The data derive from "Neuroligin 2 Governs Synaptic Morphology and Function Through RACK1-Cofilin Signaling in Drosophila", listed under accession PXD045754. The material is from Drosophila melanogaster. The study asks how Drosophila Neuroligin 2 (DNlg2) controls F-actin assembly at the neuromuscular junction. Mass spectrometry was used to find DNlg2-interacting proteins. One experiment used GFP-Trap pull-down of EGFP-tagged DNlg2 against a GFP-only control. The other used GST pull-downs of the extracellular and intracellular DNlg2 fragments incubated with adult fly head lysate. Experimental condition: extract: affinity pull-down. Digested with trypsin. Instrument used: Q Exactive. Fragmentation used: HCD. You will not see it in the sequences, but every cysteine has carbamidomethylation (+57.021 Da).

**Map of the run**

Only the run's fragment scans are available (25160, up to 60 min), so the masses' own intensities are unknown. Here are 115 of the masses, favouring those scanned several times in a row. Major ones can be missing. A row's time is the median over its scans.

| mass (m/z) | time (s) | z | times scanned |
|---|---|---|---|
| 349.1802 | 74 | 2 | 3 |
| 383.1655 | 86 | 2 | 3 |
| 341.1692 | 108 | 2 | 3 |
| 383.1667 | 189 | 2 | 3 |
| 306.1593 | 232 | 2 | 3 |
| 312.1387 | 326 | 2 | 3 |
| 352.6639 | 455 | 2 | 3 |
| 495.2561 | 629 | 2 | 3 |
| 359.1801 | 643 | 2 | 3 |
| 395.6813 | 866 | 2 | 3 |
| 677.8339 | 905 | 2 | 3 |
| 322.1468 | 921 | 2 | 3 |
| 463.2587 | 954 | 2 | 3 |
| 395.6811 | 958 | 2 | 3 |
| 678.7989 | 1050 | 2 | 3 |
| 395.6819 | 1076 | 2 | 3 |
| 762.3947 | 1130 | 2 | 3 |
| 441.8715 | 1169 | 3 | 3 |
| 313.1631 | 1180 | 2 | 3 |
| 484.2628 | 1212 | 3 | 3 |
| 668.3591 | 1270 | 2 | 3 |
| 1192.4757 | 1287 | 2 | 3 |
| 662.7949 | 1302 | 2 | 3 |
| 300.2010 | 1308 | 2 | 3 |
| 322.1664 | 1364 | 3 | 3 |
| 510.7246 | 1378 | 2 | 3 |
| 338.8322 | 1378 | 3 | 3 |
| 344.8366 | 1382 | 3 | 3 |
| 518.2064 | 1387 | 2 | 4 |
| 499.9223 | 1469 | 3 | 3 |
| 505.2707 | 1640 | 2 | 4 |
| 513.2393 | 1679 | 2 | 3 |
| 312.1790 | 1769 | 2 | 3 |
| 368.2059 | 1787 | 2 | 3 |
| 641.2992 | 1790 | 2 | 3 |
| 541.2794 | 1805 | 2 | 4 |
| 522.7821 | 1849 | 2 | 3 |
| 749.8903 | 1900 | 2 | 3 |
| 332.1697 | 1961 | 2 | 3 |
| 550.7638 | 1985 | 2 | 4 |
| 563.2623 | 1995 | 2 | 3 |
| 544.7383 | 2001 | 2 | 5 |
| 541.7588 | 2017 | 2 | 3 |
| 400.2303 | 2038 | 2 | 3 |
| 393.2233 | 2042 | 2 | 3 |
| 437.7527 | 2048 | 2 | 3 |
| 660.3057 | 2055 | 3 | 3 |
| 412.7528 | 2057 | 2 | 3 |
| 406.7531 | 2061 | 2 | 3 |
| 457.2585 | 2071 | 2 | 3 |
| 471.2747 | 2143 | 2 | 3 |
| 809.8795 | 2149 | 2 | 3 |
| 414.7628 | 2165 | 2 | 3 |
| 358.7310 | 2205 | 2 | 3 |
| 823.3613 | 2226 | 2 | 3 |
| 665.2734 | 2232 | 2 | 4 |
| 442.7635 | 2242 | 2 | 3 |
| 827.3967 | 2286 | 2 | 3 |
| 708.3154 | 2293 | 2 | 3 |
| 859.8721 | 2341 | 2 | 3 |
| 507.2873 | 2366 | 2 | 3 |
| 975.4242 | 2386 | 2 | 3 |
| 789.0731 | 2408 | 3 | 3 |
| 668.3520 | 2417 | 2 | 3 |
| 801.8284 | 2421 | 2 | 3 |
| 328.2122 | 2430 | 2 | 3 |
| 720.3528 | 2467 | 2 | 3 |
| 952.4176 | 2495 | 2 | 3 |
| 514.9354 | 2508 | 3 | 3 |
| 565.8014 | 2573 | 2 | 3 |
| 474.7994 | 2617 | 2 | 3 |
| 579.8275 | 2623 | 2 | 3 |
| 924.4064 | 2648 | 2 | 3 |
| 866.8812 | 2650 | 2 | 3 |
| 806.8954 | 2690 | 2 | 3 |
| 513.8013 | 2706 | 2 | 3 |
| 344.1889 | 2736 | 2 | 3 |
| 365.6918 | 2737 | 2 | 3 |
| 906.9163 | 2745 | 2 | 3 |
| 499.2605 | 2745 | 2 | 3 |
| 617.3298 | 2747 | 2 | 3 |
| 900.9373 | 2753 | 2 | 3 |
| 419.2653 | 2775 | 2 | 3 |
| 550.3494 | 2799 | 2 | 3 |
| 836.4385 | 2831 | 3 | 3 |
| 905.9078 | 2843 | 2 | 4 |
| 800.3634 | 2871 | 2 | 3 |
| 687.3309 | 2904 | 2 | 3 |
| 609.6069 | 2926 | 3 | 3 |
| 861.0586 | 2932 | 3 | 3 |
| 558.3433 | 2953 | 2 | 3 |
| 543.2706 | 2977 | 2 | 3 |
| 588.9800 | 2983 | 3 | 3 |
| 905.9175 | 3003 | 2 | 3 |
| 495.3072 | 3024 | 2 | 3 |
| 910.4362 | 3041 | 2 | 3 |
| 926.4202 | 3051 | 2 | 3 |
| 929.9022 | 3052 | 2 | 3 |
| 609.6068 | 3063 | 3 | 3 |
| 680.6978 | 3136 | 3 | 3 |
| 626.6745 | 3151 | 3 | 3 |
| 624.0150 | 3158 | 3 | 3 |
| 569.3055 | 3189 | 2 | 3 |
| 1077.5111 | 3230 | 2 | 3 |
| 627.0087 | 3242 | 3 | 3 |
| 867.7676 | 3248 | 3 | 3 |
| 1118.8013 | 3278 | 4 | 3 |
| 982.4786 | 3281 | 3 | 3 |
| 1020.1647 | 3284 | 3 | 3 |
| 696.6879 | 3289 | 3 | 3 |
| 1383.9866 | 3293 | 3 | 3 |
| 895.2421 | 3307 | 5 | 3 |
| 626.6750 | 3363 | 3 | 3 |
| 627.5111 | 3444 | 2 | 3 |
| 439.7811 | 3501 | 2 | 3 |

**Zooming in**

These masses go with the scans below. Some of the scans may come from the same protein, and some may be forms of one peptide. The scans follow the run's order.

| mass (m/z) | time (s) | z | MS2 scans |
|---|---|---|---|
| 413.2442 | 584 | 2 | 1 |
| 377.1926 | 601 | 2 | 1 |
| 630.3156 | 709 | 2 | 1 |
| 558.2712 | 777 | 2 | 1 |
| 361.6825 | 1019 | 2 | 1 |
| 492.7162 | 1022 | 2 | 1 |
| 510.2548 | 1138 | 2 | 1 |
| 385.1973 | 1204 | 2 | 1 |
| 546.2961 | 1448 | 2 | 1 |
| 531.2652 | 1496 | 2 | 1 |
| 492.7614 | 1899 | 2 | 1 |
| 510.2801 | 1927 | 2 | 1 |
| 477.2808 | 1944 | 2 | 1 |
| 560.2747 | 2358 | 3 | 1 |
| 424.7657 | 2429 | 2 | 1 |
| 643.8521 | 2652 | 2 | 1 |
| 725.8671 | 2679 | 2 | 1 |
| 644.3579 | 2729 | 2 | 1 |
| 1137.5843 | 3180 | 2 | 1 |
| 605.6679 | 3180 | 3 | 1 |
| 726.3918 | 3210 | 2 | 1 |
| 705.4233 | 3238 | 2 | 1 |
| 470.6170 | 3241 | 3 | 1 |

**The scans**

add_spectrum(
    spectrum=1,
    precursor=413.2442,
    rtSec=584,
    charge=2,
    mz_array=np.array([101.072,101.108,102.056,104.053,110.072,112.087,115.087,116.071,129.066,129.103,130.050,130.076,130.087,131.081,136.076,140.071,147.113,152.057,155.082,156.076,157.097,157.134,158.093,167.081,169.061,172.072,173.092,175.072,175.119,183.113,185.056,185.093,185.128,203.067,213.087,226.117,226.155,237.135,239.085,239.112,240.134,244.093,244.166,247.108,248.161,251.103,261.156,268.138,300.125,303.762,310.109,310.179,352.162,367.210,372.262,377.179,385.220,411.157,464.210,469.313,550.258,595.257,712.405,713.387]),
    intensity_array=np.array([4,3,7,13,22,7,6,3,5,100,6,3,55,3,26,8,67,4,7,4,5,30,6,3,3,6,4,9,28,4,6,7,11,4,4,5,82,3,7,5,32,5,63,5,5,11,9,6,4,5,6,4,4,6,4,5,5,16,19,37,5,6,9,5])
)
Sequences that fit:
1) IAGDPKPK (0.99)
Assigned peaks:
| m/z | ion |
|---|---|
| 147.113 | y1 |
| 244.166 | y2 |
| 372.262 | y3 |
| 469.313 | y4 |
| 712.405 | y7 |
| 185.128 | b2 |
| 129.103 | y1-H2O |
| 130.087 | y1-NH3 |
| 226.155 | y2-H2O |
| 157.134 | a2 |
| 244.093 | int. AGD |
| 101.108 | K immonium |

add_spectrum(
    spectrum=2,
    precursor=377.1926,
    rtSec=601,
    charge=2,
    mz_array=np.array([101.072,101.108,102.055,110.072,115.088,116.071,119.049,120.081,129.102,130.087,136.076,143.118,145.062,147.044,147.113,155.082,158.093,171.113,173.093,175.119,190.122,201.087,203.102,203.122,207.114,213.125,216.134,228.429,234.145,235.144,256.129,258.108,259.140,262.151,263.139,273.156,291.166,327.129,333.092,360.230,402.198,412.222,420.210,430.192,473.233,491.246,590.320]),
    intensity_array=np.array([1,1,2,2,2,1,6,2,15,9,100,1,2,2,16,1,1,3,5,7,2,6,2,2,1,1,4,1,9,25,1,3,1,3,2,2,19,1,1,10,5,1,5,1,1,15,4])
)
Sequences that fit:
1) YVAEGSK (0.99)
Assigned peaks:
| m/z | ion |
|---|---|
| 147.113 | y1 |
| 234.145 | y2 |
| 291.166 | y3 |
| 420.210 | y4 |
| 491.246 | y5 |
| 590.320 | y6 |
| 263.139 | b2 |
| 129.102 | y1-H2O |
| 130.087 | y1-NH3 |
| 216.134 | y2-H2O |
| 273.156 | y3-H2O |
| 402.198 | y4-H2O |
| 473.233 | y5-H2O |
| 235.144 | a2 |
| 143.118 | int. VA-CO |
| 145.062 | int. GS |
| 171.113 | int. VA |
| 173.093 | int. AE-CO |
| 201.087 | int. AE |
| 258.108 | int. AEG |
| 101.108 | K immonium |
| 102.055 | E immonium |
| 136.076 | Y immonium |

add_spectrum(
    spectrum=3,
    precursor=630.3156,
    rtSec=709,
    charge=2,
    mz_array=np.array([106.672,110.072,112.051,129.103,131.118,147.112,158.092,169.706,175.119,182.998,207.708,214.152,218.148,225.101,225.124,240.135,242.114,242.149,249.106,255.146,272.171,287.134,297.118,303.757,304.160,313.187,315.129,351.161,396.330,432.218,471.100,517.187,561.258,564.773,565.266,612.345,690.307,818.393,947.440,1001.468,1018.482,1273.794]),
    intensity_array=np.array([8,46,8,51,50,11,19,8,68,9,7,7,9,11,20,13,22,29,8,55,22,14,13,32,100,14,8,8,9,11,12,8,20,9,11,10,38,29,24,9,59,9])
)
Sequences that fit:
1) LQAEKEEQER (0.99)
Assigned peaks:
| m/z | ion |
|---|---|
| 175.119 | y1 |
| 304.160 | y2 |
| 432.218 | y3 |
| 561.258 | y4 |
| 690.307 | y5 |
| 818.393 | y6 |
| 947.440 | y7 |
| 1018.482 | y8 |
| 242.149 | b2 |
| 313.187 | b3 |
| 158.092 | y1-NH3 |
| 287.134 | y2-NH3 |
| 1001.468 | y8-NH3 |
| 564.773 | y9-H2O++ |
| 565.266 | y9-NH3++ |
| 225.124 | b2-NH3 |
| 214.152 | a2 |

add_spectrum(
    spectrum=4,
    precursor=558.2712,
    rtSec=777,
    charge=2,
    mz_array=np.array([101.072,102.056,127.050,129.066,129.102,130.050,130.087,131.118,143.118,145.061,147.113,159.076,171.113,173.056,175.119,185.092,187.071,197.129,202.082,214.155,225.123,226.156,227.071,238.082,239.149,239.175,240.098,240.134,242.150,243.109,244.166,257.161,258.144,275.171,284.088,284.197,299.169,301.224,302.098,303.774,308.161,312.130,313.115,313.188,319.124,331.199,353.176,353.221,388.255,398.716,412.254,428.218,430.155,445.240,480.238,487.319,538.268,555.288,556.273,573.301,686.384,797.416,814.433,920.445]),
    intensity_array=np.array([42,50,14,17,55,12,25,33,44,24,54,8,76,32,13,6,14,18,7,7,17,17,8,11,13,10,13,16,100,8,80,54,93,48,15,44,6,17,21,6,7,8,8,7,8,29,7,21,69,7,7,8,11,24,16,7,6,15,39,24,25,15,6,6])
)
Sequences that fit:
1) DGEQIQNSPK (0.99)
Assigned peaks:
| m/z | ion |
|---|---|
| 147.113 | y1 |
| 244.166 | y2 |
| 331.199 | y3 |
| 445.240 | y4 |
| 573.301 | y5 |
| 686.384 | y6 |
| 814.433 | y7 |
| 173.056 | b2 |
| 302.098 | b3 |
| 430.155 | b4 |
| 129.102 | y1-H2O |
| 130.087 | y1-NH3 |
| 226.156 | y2-H2O |
| 313.188 | y3-H2O |
| 428.218 | y4-NH3 |
| 555.288 | y5-H2O |
| 556.273 | y5-NH3 |
| 797.416 | y7-NH3 |
| 398.716 | y7-H2O++ |
| 284.088 | b3-H2O |
| 145.061 | a2 |
| 101.072 | Q immonium |
| 102.056 | E immonium |

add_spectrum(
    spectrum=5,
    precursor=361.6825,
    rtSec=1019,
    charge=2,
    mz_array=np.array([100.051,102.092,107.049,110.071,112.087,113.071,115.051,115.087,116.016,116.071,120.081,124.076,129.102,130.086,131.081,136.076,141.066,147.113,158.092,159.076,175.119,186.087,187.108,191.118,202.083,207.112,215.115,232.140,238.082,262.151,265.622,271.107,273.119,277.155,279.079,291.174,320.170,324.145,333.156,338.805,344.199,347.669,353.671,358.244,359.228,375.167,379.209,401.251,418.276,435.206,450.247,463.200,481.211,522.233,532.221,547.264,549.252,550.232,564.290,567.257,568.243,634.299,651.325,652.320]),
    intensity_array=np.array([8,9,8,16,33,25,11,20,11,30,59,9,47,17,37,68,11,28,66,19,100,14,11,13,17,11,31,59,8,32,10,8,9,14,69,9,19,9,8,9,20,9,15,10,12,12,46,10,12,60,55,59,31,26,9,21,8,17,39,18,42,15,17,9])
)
Sequences that fit:
1) ASNAFGR (0.99)
Assigned peaks:
| m/z | ion |
|---|---|
| 175.119 | y1 |
| 232.140 | y2 |
| 379.209 | y3 |
| 450.247 | y4 |
| 564.290 | y5 |
| 651.325 | y6 |
| 159.076 | b2 |
| 273.119 | b3 |
| 158.092 | y1-NH3 |
| 215.115 | y2-NH3 |
| 547.264 | y5-NH3 |
| 634.299 | y6-NH3 |
| 141.066 | b2-H2O |
| 131.081 | a2 |
| 333.156 | int. NAF |
| 112.087 | R-NH3 immonium |
| 120.081 | F immonium |

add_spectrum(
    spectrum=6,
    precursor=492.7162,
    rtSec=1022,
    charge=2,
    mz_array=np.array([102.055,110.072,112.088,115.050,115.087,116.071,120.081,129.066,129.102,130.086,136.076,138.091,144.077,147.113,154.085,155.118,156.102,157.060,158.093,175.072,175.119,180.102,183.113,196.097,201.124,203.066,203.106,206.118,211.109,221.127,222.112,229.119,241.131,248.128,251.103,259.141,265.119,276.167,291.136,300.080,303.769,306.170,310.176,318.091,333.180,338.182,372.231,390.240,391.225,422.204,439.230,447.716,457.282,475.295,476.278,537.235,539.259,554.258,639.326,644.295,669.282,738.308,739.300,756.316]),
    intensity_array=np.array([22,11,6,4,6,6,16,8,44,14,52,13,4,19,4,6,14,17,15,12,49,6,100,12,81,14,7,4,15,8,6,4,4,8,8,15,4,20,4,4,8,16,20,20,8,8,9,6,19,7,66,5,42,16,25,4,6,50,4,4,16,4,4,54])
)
Sequences that fit:
1) EVSDDYTR (0.99)
Assigned peaks:
| m/z | ion |
|---|---|
| 175.119 | y1 |
| 276.167 | y2 |
| 439.230 | y3 |
| 554.258 | y4 |
| 669.282 | y5 |
| 756.316 | y6 |
| 229.119 | b2 |
| 158.093 | y1-NH3 |
| 259.141 | y2-NH3 |
| 422.204 | y3-NH3 |
| 537.235 | y4-NH3 |
| 738.308 | y6-H2O |
| 211.109 | b2-H2O |
| 102.055 | a1 |
| 201.124 | a2 |
| 175.072 | int. SD-CO |
| 203.066 | int. SD |
| 265.119 | int. YT |
| 300.080 | int. SDD-H2O |
| 318.091 | int. SDD |
| 112.088 | R-NH3 immonium |
| 136.076 | Y immonium |

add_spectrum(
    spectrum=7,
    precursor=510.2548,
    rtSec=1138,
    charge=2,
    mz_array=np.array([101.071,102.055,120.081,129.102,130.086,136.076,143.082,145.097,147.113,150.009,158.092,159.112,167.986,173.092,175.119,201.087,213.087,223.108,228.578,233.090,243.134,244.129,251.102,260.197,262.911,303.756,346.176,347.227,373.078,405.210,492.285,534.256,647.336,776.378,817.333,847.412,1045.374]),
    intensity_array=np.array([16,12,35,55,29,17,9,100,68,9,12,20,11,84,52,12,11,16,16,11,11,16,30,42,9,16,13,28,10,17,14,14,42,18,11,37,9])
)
Sequences that fit:
1) TAAEIETER (0.99)
Assigned peaks:
| m/z | ion |
|---|---|
| 175.119 | y1 |
| 405.210 | y3 |
| 534.256 | y4 |
| 647.336 | y5 |
| 776.378 | y6 |
| 847.412 | y7 |
| 173.092 | b2 |
| 244.129 | b3 |
| 158.092 | y1-NH3 |
| 145.097 | a2 |
| 143.082 | int. AA |
| 201.087 | int. AE |
| 243.134 | int. EI |
| 102.055 | E immonium |

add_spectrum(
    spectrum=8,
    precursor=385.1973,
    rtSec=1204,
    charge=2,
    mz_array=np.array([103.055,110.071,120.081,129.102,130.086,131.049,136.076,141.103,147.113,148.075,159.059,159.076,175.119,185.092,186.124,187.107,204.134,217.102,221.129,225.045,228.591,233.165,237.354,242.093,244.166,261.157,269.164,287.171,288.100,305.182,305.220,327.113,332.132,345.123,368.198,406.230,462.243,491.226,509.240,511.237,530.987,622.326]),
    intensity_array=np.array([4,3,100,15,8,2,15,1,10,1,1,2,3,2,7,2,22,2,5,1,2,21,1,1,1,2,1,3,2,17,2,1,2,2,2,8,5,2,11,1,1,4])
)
Sequences that fit:
1) FLSSMGK (0.65)
2) none of these (0.35)
Assigned peaks:
| m/z | ion |
|---|---|
| 147.113 | y1 |
| 204.134 | y2 |
| 509.240 | y5 |
| 622.326 | y6 |
| 261.157 | b2 |
| 129.102 | y1-H2O |
| 130.086 | y1-NH3 |
| 186.124 | y2-H2O |
| 187.107 | y2-NH3 |
| 491.226 | y5-H2O |
| 233.165 | a2 |
| 120.081 | F immonium |

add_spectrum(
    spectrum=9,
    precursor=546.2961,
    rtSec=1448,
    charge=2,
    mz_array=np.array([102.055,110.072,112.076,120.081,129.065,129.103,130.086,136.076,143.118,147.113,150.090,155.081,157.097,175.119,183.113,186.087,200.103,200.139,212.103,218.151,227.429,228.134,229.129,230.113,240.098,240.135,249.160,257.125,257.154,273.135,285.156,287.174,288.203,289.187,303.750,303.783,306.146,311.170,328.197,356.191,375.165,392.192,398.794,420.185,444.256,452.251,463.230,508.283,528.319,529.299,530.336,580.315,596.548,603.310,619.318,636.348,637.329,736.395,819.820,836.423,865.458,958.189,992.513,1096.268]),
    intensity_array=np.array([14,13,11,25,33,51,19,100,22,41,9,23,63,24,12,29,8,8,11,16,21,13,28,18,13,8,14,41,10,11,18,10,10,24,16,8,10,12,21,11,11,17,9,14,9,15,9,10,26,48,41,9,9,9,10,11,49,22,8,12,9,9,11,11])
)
Sequences that fit:
1) VGAGAVGGAYAAK (0.99)
Assigned peaks:
| m/z | ion |
|---|---|
| 147.113 | y1 |
| 218.151 | y2 |
| 289.187 | y3 |
| 452.251 | y4 |
| 580.315 | y6 |
| 637.329 | y7 |
| 736.395 | y8 |
| 992.513 | y12 |
| 157.097 | b2 |
| 228.134 | b3 |
| 285.156 | b4 |
| 356.191 | b5 |
| 130.086 | y1-NH3 |
| 129.103 | a2 |
| 200.139 | a3 |
| 328.197 | a5 |
| 186.087 | int. GAG |
| 200.103 | int. AGA |
| 257.125 | int. GAGA |
| 306.146 | int. AYA |
| 136.076 | Y immonium |

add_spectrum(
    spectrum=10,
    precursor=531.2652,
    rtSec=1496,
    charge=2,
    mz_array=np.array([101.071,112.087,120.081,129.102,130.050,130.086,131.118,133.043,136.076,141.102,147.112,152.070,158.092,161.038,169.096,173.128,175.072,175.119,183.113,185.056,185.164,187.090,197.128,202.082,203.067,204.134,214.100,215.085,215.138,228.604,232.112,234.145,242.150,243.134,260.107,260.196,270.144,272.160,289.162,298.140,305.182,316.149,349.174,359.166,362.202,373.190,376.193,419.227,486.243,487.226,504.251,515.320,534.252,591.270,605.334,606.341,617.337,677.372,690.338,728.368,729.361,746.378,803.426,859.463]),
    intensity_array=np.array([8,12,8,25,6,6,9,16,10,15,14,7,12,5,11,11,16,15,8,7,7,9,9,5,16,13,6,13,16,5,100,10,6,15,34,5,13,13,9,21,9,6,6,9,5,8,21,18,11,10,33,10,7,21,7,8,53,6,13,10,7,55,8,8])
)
Sequences that fit:
1) DSIEIQSGGR (0.99)
Assigned peaks:
| m/z | ion |
|---|---|
| 175.119 | y1 |
| 289.162 | y3 |
| 376.193 | y4 |
| 504.251 | y5 |
| 617.337 | y6 |
| 746.378 | y7 |
| 859.463 | y8 |
| 203.067 | b2 |
| 316.149 | b3 |
| 158.092 | y1-NH3 |
| 359.166 | y4-NH3 |
| 486.243 | y5-H2O |
| 487.226 | y5-NH3 |
| 728.368 | y7-H2O |
| 729.361 | y7-NH3 |
| 185.056 | b2-H2O |
| 298.140 | b3-H2O |
| 175.072 | a2 |
| 202.082 | int. SGG |
| 101.071 | Q immonium |
| 112.087 | R-NH3 immonium |

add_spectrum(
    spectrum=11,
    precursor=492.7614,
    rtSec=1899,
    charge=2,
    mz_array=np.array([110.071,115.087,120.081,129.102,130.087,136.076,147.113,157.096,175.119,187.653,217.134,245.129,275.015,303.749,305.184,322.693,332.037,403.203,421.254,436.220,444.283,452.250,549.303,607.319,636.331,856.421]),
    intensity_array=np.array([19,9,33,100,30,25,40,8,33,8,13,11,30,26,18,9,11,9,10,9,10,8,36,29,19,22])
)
Sequences that fit:
1) KGYSPFGTK (0.99)
Assigned peaks:
| m/z | ion |
|---|---|
| 147.113 | y1 |
| 305.184 | y3 |
| 452.250 | y4 |
| 549.303 | y5 |
| 636.331 | y6 |
| 856.421 | y8 |
| 436.220 | b4 |
| 129.102 | y1-H2O |
| 130.087 | y1-NH3 |
| 217.134 | int. PF-CO |
| 245.129 | int. PF |
| 120.081 | F immonium |
| 136.076 | Y immonium |

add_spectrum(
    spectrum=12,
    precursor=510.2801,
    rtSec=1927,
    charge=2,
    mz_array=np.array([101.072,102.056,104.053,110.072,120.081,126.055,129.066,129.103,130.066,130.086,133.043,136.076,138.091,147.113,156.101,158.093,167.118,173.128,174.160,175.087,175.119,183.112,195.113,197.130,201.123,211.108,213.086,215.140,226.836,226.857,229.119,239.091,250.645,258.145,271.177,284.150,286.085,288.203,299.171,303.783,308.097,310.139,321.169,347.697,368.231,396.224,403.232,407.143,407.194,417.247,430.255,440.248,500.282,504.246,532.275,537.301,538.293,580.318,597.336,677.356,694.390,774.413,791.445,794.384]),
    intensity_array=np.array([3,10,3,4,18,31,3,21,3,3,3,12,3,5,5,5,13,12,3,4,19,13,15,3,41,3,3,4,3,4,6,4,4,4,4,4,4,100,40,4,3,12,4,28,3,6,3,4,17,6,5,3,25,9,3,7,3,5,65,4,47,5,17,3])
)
Sequences that fit:
1) EVPPPPDLR (0.99)
Assigned peaks:
| m/z | ion |
|---|---|
| 175.119 | y1 |
| 288.203 | y2 |
| 403.232 | y3 |
| 500.282 | y4 |
| 250.645 | y4++ |
| 597.336 | y5 |
| 299.171 | y5++ |
| 694.390 | y6 |
| 347.697 | y6++ |
| 791.445 | y7 |
| 396.224 | y7++ |
| 229.119 | b2 |
| 158.093 | y1-NH3 |
| 271.177 | y2-NH3 |
| 580.318 | y5-NH3 |
| 677.356 | y6-NH3 |
| 774.413 | y7-NH3 |
| 211.108 | b2-H2O |
| 102.056 | a1 |
| 201.123 | a2 |
| 167.118 | int. PP-CO |
| 195.113 | int. PP |
| 197.130 | int. VP |
| 213.086 | int. PD |
| 310.139 | int. PPD |
| 407.194 | int. PPPD |
| 504.246 | int. PPPPD |

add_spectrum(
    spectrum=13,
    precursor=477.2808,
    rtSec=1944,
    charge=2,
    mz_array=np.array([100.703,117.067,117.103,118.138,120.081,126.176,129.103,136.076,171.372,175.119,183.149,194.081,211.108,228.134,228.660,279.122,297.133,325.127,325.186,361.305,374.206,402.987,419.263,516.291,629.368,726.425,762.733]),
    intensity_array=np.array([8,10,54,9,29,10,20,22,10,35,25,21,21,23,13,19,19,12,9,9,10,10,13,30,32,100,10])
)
Sequences that fit:
1) VQPLNNLR (0.99)
Assigned peaks:
| m/z | ion |
|---|---|
| 175.119 | y1 |
| 516.291 | y4 |
| 629.368 | y5 |
| 726.425 | y6 |
| 228.134 | b2 |
| 325.186 | b3 |
| 211.108 | b2-NH3 |

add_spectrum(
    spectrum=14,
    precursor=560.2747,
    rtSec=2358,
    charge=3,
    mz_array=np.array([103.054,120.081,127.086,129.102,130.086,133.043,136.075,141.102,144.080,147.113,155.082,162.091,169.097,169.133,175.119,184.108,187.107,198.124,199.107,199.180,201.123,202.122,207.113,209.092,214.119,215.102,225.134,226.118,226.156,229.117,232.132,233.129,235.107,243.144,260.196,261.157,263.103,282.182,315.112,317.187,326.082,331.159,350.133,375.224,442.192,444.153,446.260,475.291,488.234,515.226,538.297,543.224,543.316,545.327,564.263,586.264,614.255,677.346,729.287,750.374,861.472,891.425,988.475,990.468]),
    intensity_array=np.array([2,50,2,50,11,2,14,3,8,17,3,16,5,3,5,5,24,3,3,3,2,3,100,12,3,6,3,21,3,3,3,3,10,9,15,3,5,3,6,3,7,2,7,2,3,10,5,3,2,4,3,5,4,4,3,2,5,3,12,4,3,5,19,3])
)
Sequences that fit:
1) SFDVNKPGCEVADLK (0.99)
Assigned peaks:
| m/z | ion |
|---|---|
| 147.113 | y1 |
| 260.196 | y2 |
| 375.224 | y3 |
| 446.260 | y4 |
| 545.327 | y5 |
| 891.425 | y8 |
| 988.475 | y9 |
| 235.107 | b2 |
| 350.133 | b3 |
| 129.102 | y1-H2O |
| 130.086 | y1-NH3 |
| 207.113 | a2 |
| 127.086 | int. PG-CO |
| 155.082 | int. PG |
| 187.107 | int. DV-CO |
| 201.123 | int. EV-CO |
| 214.119 | int. VN |
| 215.102 | int. DV |
| 226.156 | int. KP |
| 229.117 | int. EV |
| 243.144 | int. NK |
| 263.103 | int. FD |
| 315.112 | int. PGC |
| 444.153 | int. PGCE |
| 543.224 | int. PGCEV |
| 614.255 | int. PGCEVA |
| 120.081 | F immonium |
| 133.043 | C(cam) immonium |

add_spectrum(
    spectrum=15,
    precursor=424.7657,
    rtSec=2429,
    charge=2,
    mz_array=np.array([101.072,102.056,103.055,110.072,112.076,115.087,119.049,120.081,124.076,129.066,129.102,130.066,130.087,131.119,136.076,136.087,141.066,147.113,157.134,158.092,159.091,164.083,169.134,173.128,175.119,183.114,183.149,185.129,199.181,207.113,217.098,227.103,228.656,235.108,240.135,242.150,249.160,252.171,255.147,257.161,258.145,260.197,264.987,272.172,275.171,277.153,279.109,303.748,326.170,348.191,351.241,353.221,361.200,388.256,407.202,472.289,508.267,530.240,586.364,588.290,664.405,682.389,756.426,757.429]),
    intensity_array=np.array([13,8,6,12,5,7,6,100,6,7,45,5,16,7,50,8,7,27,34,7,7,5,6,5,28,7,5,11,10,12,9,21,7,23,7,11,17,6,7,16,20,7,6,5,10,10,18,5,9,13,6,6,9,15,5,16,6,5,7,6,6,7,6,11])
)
Sequences that fit:
1) LAYILQK (0.65)
2) none of these (0.35)
Assigned peaks:
| m/z | ion |
|---|---|
| 147.113 | y1 |
| 275.171 | y2 |
| 388.256 | y3 |
| 664.405 | y5 |
| 185.129 | b2 |
| 348.191 | b3 |
| 129.102 | y1-H2O |
| 130.087 | y1-NH3 |
| 257.161 | y2-H2O |
| 258.145 | y2-NH3 |
| 157.134 | a2 |
| 101.072 | Q immonium |
| 136.076 | Y immonium |

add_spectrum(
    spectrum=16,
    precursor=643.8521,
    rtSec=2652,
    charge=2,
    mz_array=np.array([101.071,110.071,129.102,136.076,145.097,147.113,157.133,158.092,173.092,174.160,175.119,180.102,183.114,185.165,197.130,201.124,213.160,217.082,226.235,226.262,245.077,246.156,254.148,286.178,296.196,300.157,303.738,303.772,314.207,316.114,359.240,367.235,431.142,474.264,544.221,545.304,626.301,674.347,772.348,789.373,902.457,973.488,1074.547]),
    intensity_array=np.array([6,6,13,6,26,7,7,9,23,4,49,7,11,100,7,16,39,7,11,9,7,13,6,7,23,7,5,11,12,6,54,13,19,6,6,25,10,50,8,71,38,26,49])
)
Sequences that fit:
1) LVTAIDEADLAR (0.99)
Assigned peaks:
| m/z | ion |
|---|---|
| 175.119 | y1 |
| 246.156 | y2 |
| 359.240 | y3 |
| 474.264 | y4 |
| 545.304 | y5 |
| 674.347 | y6 |
| 789.373 | y7 |
| 902.457 | y8 |
| 973.488 | y9 |
| 1074.547 | y10 |
| 213.160 | b2 |
| 314.207 | b3 |
| 158.092 | y1-NH3 |
| 772.348 | y7-NH3 |
| 296.196 | b3-H2O |
| 367.235 | b4-H2O |
| 185.165 | a2 |
| 145.097 | int. TA-CO |
| 173.092 | int. TA |
| 183.114 | int. VT-H2O |
| 201.124 | int. VT |
| 217.082 | int. DE-CO |
| 245.077 | int. DE |
| 286.178 | int. TAI |
| 300.157 | int. AID |
| 316.114 | int. DEA |
| 431.142 | int. DEAD |

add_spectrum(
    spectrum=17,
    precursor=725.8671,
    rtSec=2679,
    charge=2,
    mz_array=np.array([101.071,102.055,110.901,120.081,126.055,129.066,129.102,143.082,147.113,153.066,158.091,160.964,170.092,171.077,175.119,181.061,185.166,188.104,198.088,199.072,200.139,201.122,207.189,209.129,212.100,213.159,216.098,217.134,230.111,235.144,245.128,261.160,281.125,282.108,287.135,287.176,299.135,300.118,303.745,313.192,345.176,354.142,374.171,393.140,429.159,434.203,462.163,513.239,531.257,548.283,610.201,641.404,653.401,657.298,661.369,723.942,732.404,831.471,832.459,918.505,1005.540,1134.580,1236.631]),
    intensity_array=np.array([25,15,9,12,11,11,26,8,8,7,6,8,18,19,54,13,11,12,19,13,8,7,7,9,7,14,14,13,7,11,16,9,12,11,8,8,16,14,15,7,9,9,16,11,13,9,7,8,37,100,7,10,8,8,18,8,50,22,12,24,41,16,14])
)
Sequences that fit:
1) QSTESSVAIPFER (0.90)
Assigned peaks:
| m/z | ion |
|---|---|
| 175.119 | y1 |
| 548.283 | y4 |
| 661.369 | y5 |
| 732.404 | y6 |
| 831.471 | y7 |
| 918.505 | y8 |
| 1005.540 | y9 |
| 1134.580 | y10 |
| 216.098 | b2 |
| 158.091 | y1-NH3 |
| 287.135 | y2-NH3 |
| 434.203 | y3-NH3 |
| 531.257 | y4-NH3 |
| 198.088 | b2-H2O |
| 199.072 | b2-NH3 |
| 299.135 | b3-H2O |
| 300.118 | b3-NH3 |
| 429.159 | b4-NH3 |
| 101.071 | a1 |
| 188.104 | a2 |
| 217.134 | int. PF-CO |
| 245.128 | int. PF |
| 345.176 | int. SSVA |
| 374.171 | int. PFE |
| 102.055 | E immonium |
| 120.081 | F immonium |

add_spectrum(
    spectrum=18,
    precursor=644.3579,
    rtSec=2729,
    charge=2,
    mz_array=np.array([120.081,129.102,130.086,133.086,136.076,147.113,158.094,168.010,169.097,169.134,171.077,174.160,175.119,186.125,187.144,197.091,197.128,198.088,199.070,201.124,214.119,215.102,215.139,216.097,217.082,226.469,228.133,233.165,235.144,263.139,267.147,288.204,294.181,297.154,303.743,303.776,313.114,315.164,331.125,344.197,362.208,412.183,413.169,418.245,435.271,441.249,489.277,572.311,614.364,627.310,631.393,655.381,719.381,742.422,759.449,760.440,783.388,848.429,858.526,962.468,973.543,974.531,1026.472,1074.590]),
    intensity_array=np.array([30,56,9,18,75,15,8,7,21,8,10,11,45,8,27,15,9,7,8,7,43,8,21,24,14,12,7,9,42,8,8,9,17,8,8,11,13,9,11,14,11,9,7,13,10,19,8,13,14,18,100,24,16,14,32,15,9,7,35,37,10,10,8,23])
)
Sequences that fit:
1) VNTDVQPVFIR (0.99)
Assigned peaks:
| m/z | ion |
|---|---|
| 175.119 | y1 |
| 288.204 | y2 |
| 435.271 | y3 |
| 631.393 | y5 |
| 759.449 | y6 |
| 858.526 | y7 |
| 973.543 | y8 |
| 1074.590 | y9 |
| 214.119 | b2 |
| 315.164 | b3 |
| 158.094 | y1-NH3 |
| 418.245 | y3-NH3 |
| 614.364 | y5-NH3 |
| 742.422 | y6-NH3 |
| 197.091 | b2-NH3 |
| 297.154 | b3-H2O |
| 412.183 | b4-H2O |
| 413.169 | b4-NH3 |
| 186.125 | a2 |
| 313.114 | int. NTD-H2O |
| 331.125 | int. NTD |
| 344.197 | int. PVF |
| 120.081 | F immonium |

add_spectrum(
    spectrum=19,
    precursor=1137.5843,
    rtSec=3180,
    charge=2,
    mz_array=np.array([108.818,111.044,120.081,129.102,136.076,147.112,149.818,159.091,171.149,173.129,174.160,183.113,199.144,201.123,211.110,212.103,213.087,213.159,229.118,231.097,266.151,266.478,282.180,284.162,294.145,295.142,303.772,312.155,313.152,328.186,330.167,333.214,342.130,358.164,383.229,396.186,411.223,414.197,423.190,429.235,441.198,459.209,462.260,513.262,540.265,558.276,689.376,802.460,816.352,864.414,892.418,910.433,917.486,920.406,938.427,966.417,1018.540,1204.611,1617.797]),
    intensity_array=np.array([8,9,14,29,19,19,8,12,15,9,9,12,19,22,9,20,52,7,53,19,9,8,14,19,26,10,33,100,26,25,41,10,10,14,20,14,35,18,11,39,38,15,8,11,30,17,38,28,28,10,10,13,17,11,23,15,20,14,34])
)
Sequences that fit:
1) ETVVEVPNTTWTDIGGLESVK (0.99)
Assigned peaks:
| m/z | ion |
|---|---|
| 147.112 | y1 |
| 333.214 | y3 |
| 462.260 | y4 |
| 689.376 | y7 |
| 802.460 | y8 |
| 917.486 | y9 |
| 1018.540 | y10 |
| 1204.611 | y11 |
| 1617.797 | y15 |
| 231.097 | b2 |
| 330.167 | b3 |
| 429.235 | b4 |
| 558.276 | b5 |
| 129.102 | y1-H2O |
| 213.087 | b2-H2O |
| 312.155 | b3-H2O |
| 411.223 | b4-H2O |
| 540.265 | b5-H2O |
| 171.149 | int. VV-CO |
| 173.129 | int. TV-CO |
| 183.113 | int. TV-H2O |
| 199.144 | int. VV |
| 201.123 | int. TV |
| 212.103 | int. PN |
| 229.118 | int. VE |
| 313.152 | int. PNT |
| 328.186 | int. VVE |
| 414.197 | int. PNTT |
| 159.091 | W immonium |

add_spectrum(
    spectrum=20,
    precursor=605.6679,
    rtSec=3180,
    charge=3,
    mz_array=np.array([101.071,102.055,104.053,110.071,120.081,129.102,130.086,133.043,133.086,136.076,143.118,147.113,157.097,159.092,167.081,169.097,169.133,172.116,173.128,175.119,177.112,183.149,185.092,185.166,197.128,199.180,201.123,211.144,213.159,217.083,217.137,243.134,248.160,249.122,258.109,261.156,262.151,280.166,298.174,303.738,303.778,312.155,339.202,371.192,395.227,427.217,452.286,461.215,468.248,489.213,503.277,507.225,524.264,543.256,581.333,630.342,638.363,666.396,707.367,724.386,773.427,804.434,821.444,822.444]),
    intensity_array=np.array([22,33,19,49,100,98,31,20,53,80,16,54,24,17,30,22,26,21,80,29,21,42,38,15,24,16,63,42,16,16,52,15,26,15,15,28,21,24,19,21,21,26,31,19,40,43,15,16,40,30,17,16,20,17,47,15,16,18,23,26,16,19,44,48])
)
Sequences that fit:
1) IPIQELSNVPSLEFTK (0.99)
Assigned peaks:
| m/z | ion |
|---|---|
| 147.113 | y1 |
| 248.160 | y2 |
| 395.227 | y3 |
| 524.264 | y4 |
| 724.386 | y6 |
| 821.444 | y7 |
| 211.144 | b2 |
| 452.286 | b4 |
| 581.333 | b5 |
| 129.102 | y1-H2O |
| 130.086 | y1-NH3 |
| 707.367 | y6-NH3 |
| 183.149 | a2 |
| 280.166 | int. PSL-H2O |
| 298.174 | int. PSL |
| 339.202 | int. PIQ |
| 371.192 | int. IQE |
| 427.217 | int. PSLE |
| 468.248 | int. PIQE |
| 101.071 | Q immonium |
| 102.055 | E immonium |
| 120.081 | F immonium |

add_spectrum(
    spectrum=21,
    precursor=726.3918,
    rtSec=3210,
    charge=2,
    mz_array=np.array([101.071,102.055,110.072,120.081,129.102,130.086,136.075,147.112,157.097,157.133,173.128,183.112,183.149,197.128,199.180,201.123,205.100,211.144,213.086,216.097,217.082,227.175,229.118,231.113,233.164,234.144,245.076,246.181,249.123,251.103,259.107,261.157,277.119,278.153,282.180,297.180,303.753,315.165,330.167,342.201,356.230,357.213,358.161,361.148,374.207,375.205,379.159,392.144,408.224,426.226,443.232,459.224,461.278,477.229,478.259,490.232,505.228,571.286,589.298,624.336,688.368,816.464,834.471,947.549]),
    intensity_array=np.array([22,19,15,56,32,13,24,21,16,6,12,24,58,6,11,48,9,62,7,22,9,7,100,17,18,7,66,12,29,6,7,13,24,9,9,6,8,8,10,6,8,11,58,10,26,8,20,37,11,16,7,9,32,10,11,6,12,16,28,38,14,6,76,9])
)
Sequences that fit:
1) LDEFLPIYSQVK (0.99)
Assigned peaks:
| m/z | ion |
|---|---|
| 147.112 | y1 |
| 246.181 | y2 |
| 624.336 | y5 |
| 834.471 | y7 |
| 947.549 | y8 |
| 229.118 | b2 |
| 358.161 | b3 |
| 505.228 | b4 |
| 129.102 | y1-H2O |
| 130.086 | y1-NH3 |
| 356.230 | y3-H2O |
| 357.213 | y3-NH3 |
| 816.464 | y7-H2O |
| 201.123 | a2 |
| 330.167 | a3 |
| 315.165 | int. SQV |
| 361.148 | int. YSQ-H2O |
| 374.207 | int. PIY |
| 379.159 | int. YSQ |
| 392.144 | int. DEF |
| 589.298 | int. PIYSQ |
| 688.368 | int. PIYSQV |
| 101.071 | Q immonium |
| 102.055 | E immonium |
| 120.081 | F immonium |
| 136.075 | Y immonium |

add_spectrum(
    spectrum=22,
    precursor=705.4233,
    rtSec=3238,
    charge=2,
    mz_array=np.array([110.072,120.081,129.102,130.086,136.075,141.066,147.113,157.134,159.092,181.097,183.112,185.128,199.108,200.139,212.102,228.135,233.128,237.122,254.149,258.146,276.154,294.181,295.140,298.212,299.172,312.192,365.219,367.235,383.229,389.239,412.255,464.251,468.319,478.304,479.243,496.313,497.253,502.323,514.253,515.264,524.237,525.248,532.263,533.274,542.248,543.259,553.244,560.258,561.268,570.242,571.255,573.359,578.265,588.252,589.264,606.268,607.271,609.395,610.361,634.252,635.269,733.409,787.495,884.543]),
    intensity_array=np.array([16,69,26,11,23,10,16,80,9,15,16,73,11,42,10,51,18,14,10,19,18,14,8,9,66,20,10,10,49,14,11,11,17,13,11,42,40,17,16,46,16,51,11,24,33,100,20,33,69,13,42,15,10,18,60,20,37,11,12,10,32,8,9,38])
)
Sequences that fit:
1) ALNLNPTLALIEK (0.99)
Assigned peaks:
| m/z | ion |
|---|---|
| 147.113 | y1 |
| 276.154 | y2 |
| 389.239 | y3 |
| 502.323 | y4 |
| 573.359 | y5 |
| 787.495 | y7 |
| 884.543 | y8 |
| 185.128 | b2 |
| 299.172 | b3 |
| 412.255 | b4 |
| 129.102 | y1-H2O |
| 130.086 | y1-NH3 |
| 258.146 | y2-H2O |
| 157.134 | a2 |
| 294.181 | int. PTL-H2O |
| 298.212 | int. LAL |
| 312.192 | int. PTL |
| 383.229 | int. PTLA |
| 496.313 | int. PTLAL |
| 609.395 | int. PTLALI |

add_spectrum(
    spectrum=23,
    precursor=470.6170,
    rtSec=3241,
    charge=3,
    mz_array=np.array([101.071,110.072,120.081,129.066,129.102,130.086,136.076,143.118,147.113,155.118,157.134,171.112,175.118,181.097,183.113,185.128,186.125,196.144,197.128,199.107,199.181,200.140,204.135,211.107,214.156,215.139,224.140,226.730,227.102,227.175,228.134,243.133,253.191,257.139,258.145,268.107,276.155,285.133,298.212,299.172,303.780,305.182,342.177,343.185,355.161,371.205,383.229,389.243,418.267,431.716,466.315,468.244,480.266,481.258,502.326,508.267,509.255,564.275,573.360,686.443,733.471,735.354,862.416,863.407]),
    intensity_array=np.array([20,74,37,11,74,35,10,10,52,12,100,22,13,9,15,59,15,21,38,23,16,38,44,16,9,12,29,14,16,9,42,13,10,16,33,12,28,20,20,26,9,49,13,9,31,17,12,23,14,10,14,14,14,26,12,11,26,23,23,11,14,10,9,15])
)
The same neutral mass as scan 22, at another charge and at about the same time. Recurring here: scan 22's b2, b3, y1, y2, y3, y4 and y5.
Sequences that fit:
1) ALNLNPTLALIEK (0.99)
Assigned peaks:
| m/z | ion |
|---|---|
| 147.113 | y1 |
| 276.155 | y2 |
| 389.243 | y3 |
| 502.326 | y4 |
| 573.360 | y5 |
| 686.443 | y6 |
| 185.128 | b2 |
| 299.172 | b3 |
| 129.102 | y1-H2O |
| 130.086 | y1-NH3 |
| 258.145 | y2-H2O |
| 157.134 | a2 |
| 298.212 | int. LAL |
| 342.177 | int. NLN |
| 383.229 | int. PTLA |

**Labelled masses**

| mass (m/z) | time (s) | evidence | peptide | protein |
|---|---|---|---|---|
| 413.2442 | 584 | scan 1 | IAGDPKPK | Strn-Mlck |
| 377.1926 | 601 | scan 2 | YVAEGSK | Strn-Mlck |
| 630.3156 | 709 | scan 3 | LQAEKEEQER | Strn-Mlck |
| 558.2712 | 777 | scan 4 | DGEQIQNSPK | Strn-Mlck |
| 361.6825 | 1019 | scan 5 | ASNAFGR | Strn-Mlck |
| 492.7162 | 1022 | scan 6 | EVSDDYTR | Strn-Mlck |
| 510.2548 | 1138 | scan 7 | TAAEIETER | RFeSP |
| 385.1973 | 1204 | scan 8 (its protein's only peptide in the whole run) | FLSSMGK (uncertain) | Tsp42Eb, if the peptide is right (rests on one peptide) |
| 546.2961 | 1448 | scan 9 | VGAGAVGGAYAAK | RFeSP |
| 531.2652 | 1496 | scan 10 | DSIEIQSGGR | Strn-Mlck |
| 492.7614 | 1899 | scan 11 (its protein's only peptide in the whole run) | KGYSPFGTK | ND-20 (rests on one peptide) |
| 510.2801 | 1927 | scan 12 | EVPPPPDLR | Strn-Mlck |
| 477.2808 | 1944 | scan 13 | VQPLNNLR | tyrosinase (Q27598) |
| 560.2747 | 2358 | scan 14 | SFDVNKPGCEVADLK | eIF2gamma |
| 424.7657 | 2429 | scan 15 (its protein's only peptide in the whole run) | LAYILQK (uncertain) | Luciferin 4-monooxygenase (Q9VCC6), if the peptide is right (rests on one peptide) |
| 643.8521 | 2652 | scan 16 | LVTAIDEADLAR | eIF2alpha |
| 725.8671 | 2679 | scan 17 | QSTESSVAIPFER | tyrosinase (Q27598) |
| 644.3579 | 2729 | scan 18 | VNTDVQPVFIR | Strn-Mlck |
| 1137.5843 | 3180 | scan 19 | ETVVEVPNTTWTDIGGLESVK | TER94 |
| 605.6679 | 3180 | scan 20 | IPIQELSNVPSLEFTK | tyrosinase (Q27598) |
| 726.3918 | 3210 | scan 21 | LDEFLPIYSQVK | Mlc1 |
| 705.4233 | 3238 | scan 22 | ALNLNPTLALIEK | Mlc1 |
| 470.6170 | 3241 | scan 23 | ALNLNPTLALIEK | Mlc1 |

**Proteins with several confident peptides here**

- Scans 1, 2, 3, 4, 5, 6, 10, 12 and 18: 9 peptides of Stretchin-Mlck, isoform R (Strn-Mlck, A1ZA73). These scans cover residues 315-324, 979-985, 1062-1072, 1104-1113, 1281-1290, 1498-1506, 1794-1800, 1844-1851 and 1870-1877 of its 1918 residues.
- Scans 7 and 9: 2 peptides of Cytochrome b-c1 complex subunit Rieske, mitochondrial (RFeSP, Q9VQ29). These scans cover residues 74-86 and 136-144 of its 230 residues.
- Scans 13, 17 and 20: 3 peptides of tyrosinase (Q27598). These scans cover residues 61-76, 260-267 and 551-563 of its 690 residues.
- Scans 21, 22 and 23: 2 peptides of Myosin light chain alkali (Mlc1, P06742). These scans cover residues 37-49 and 63-74 of its 155 residues.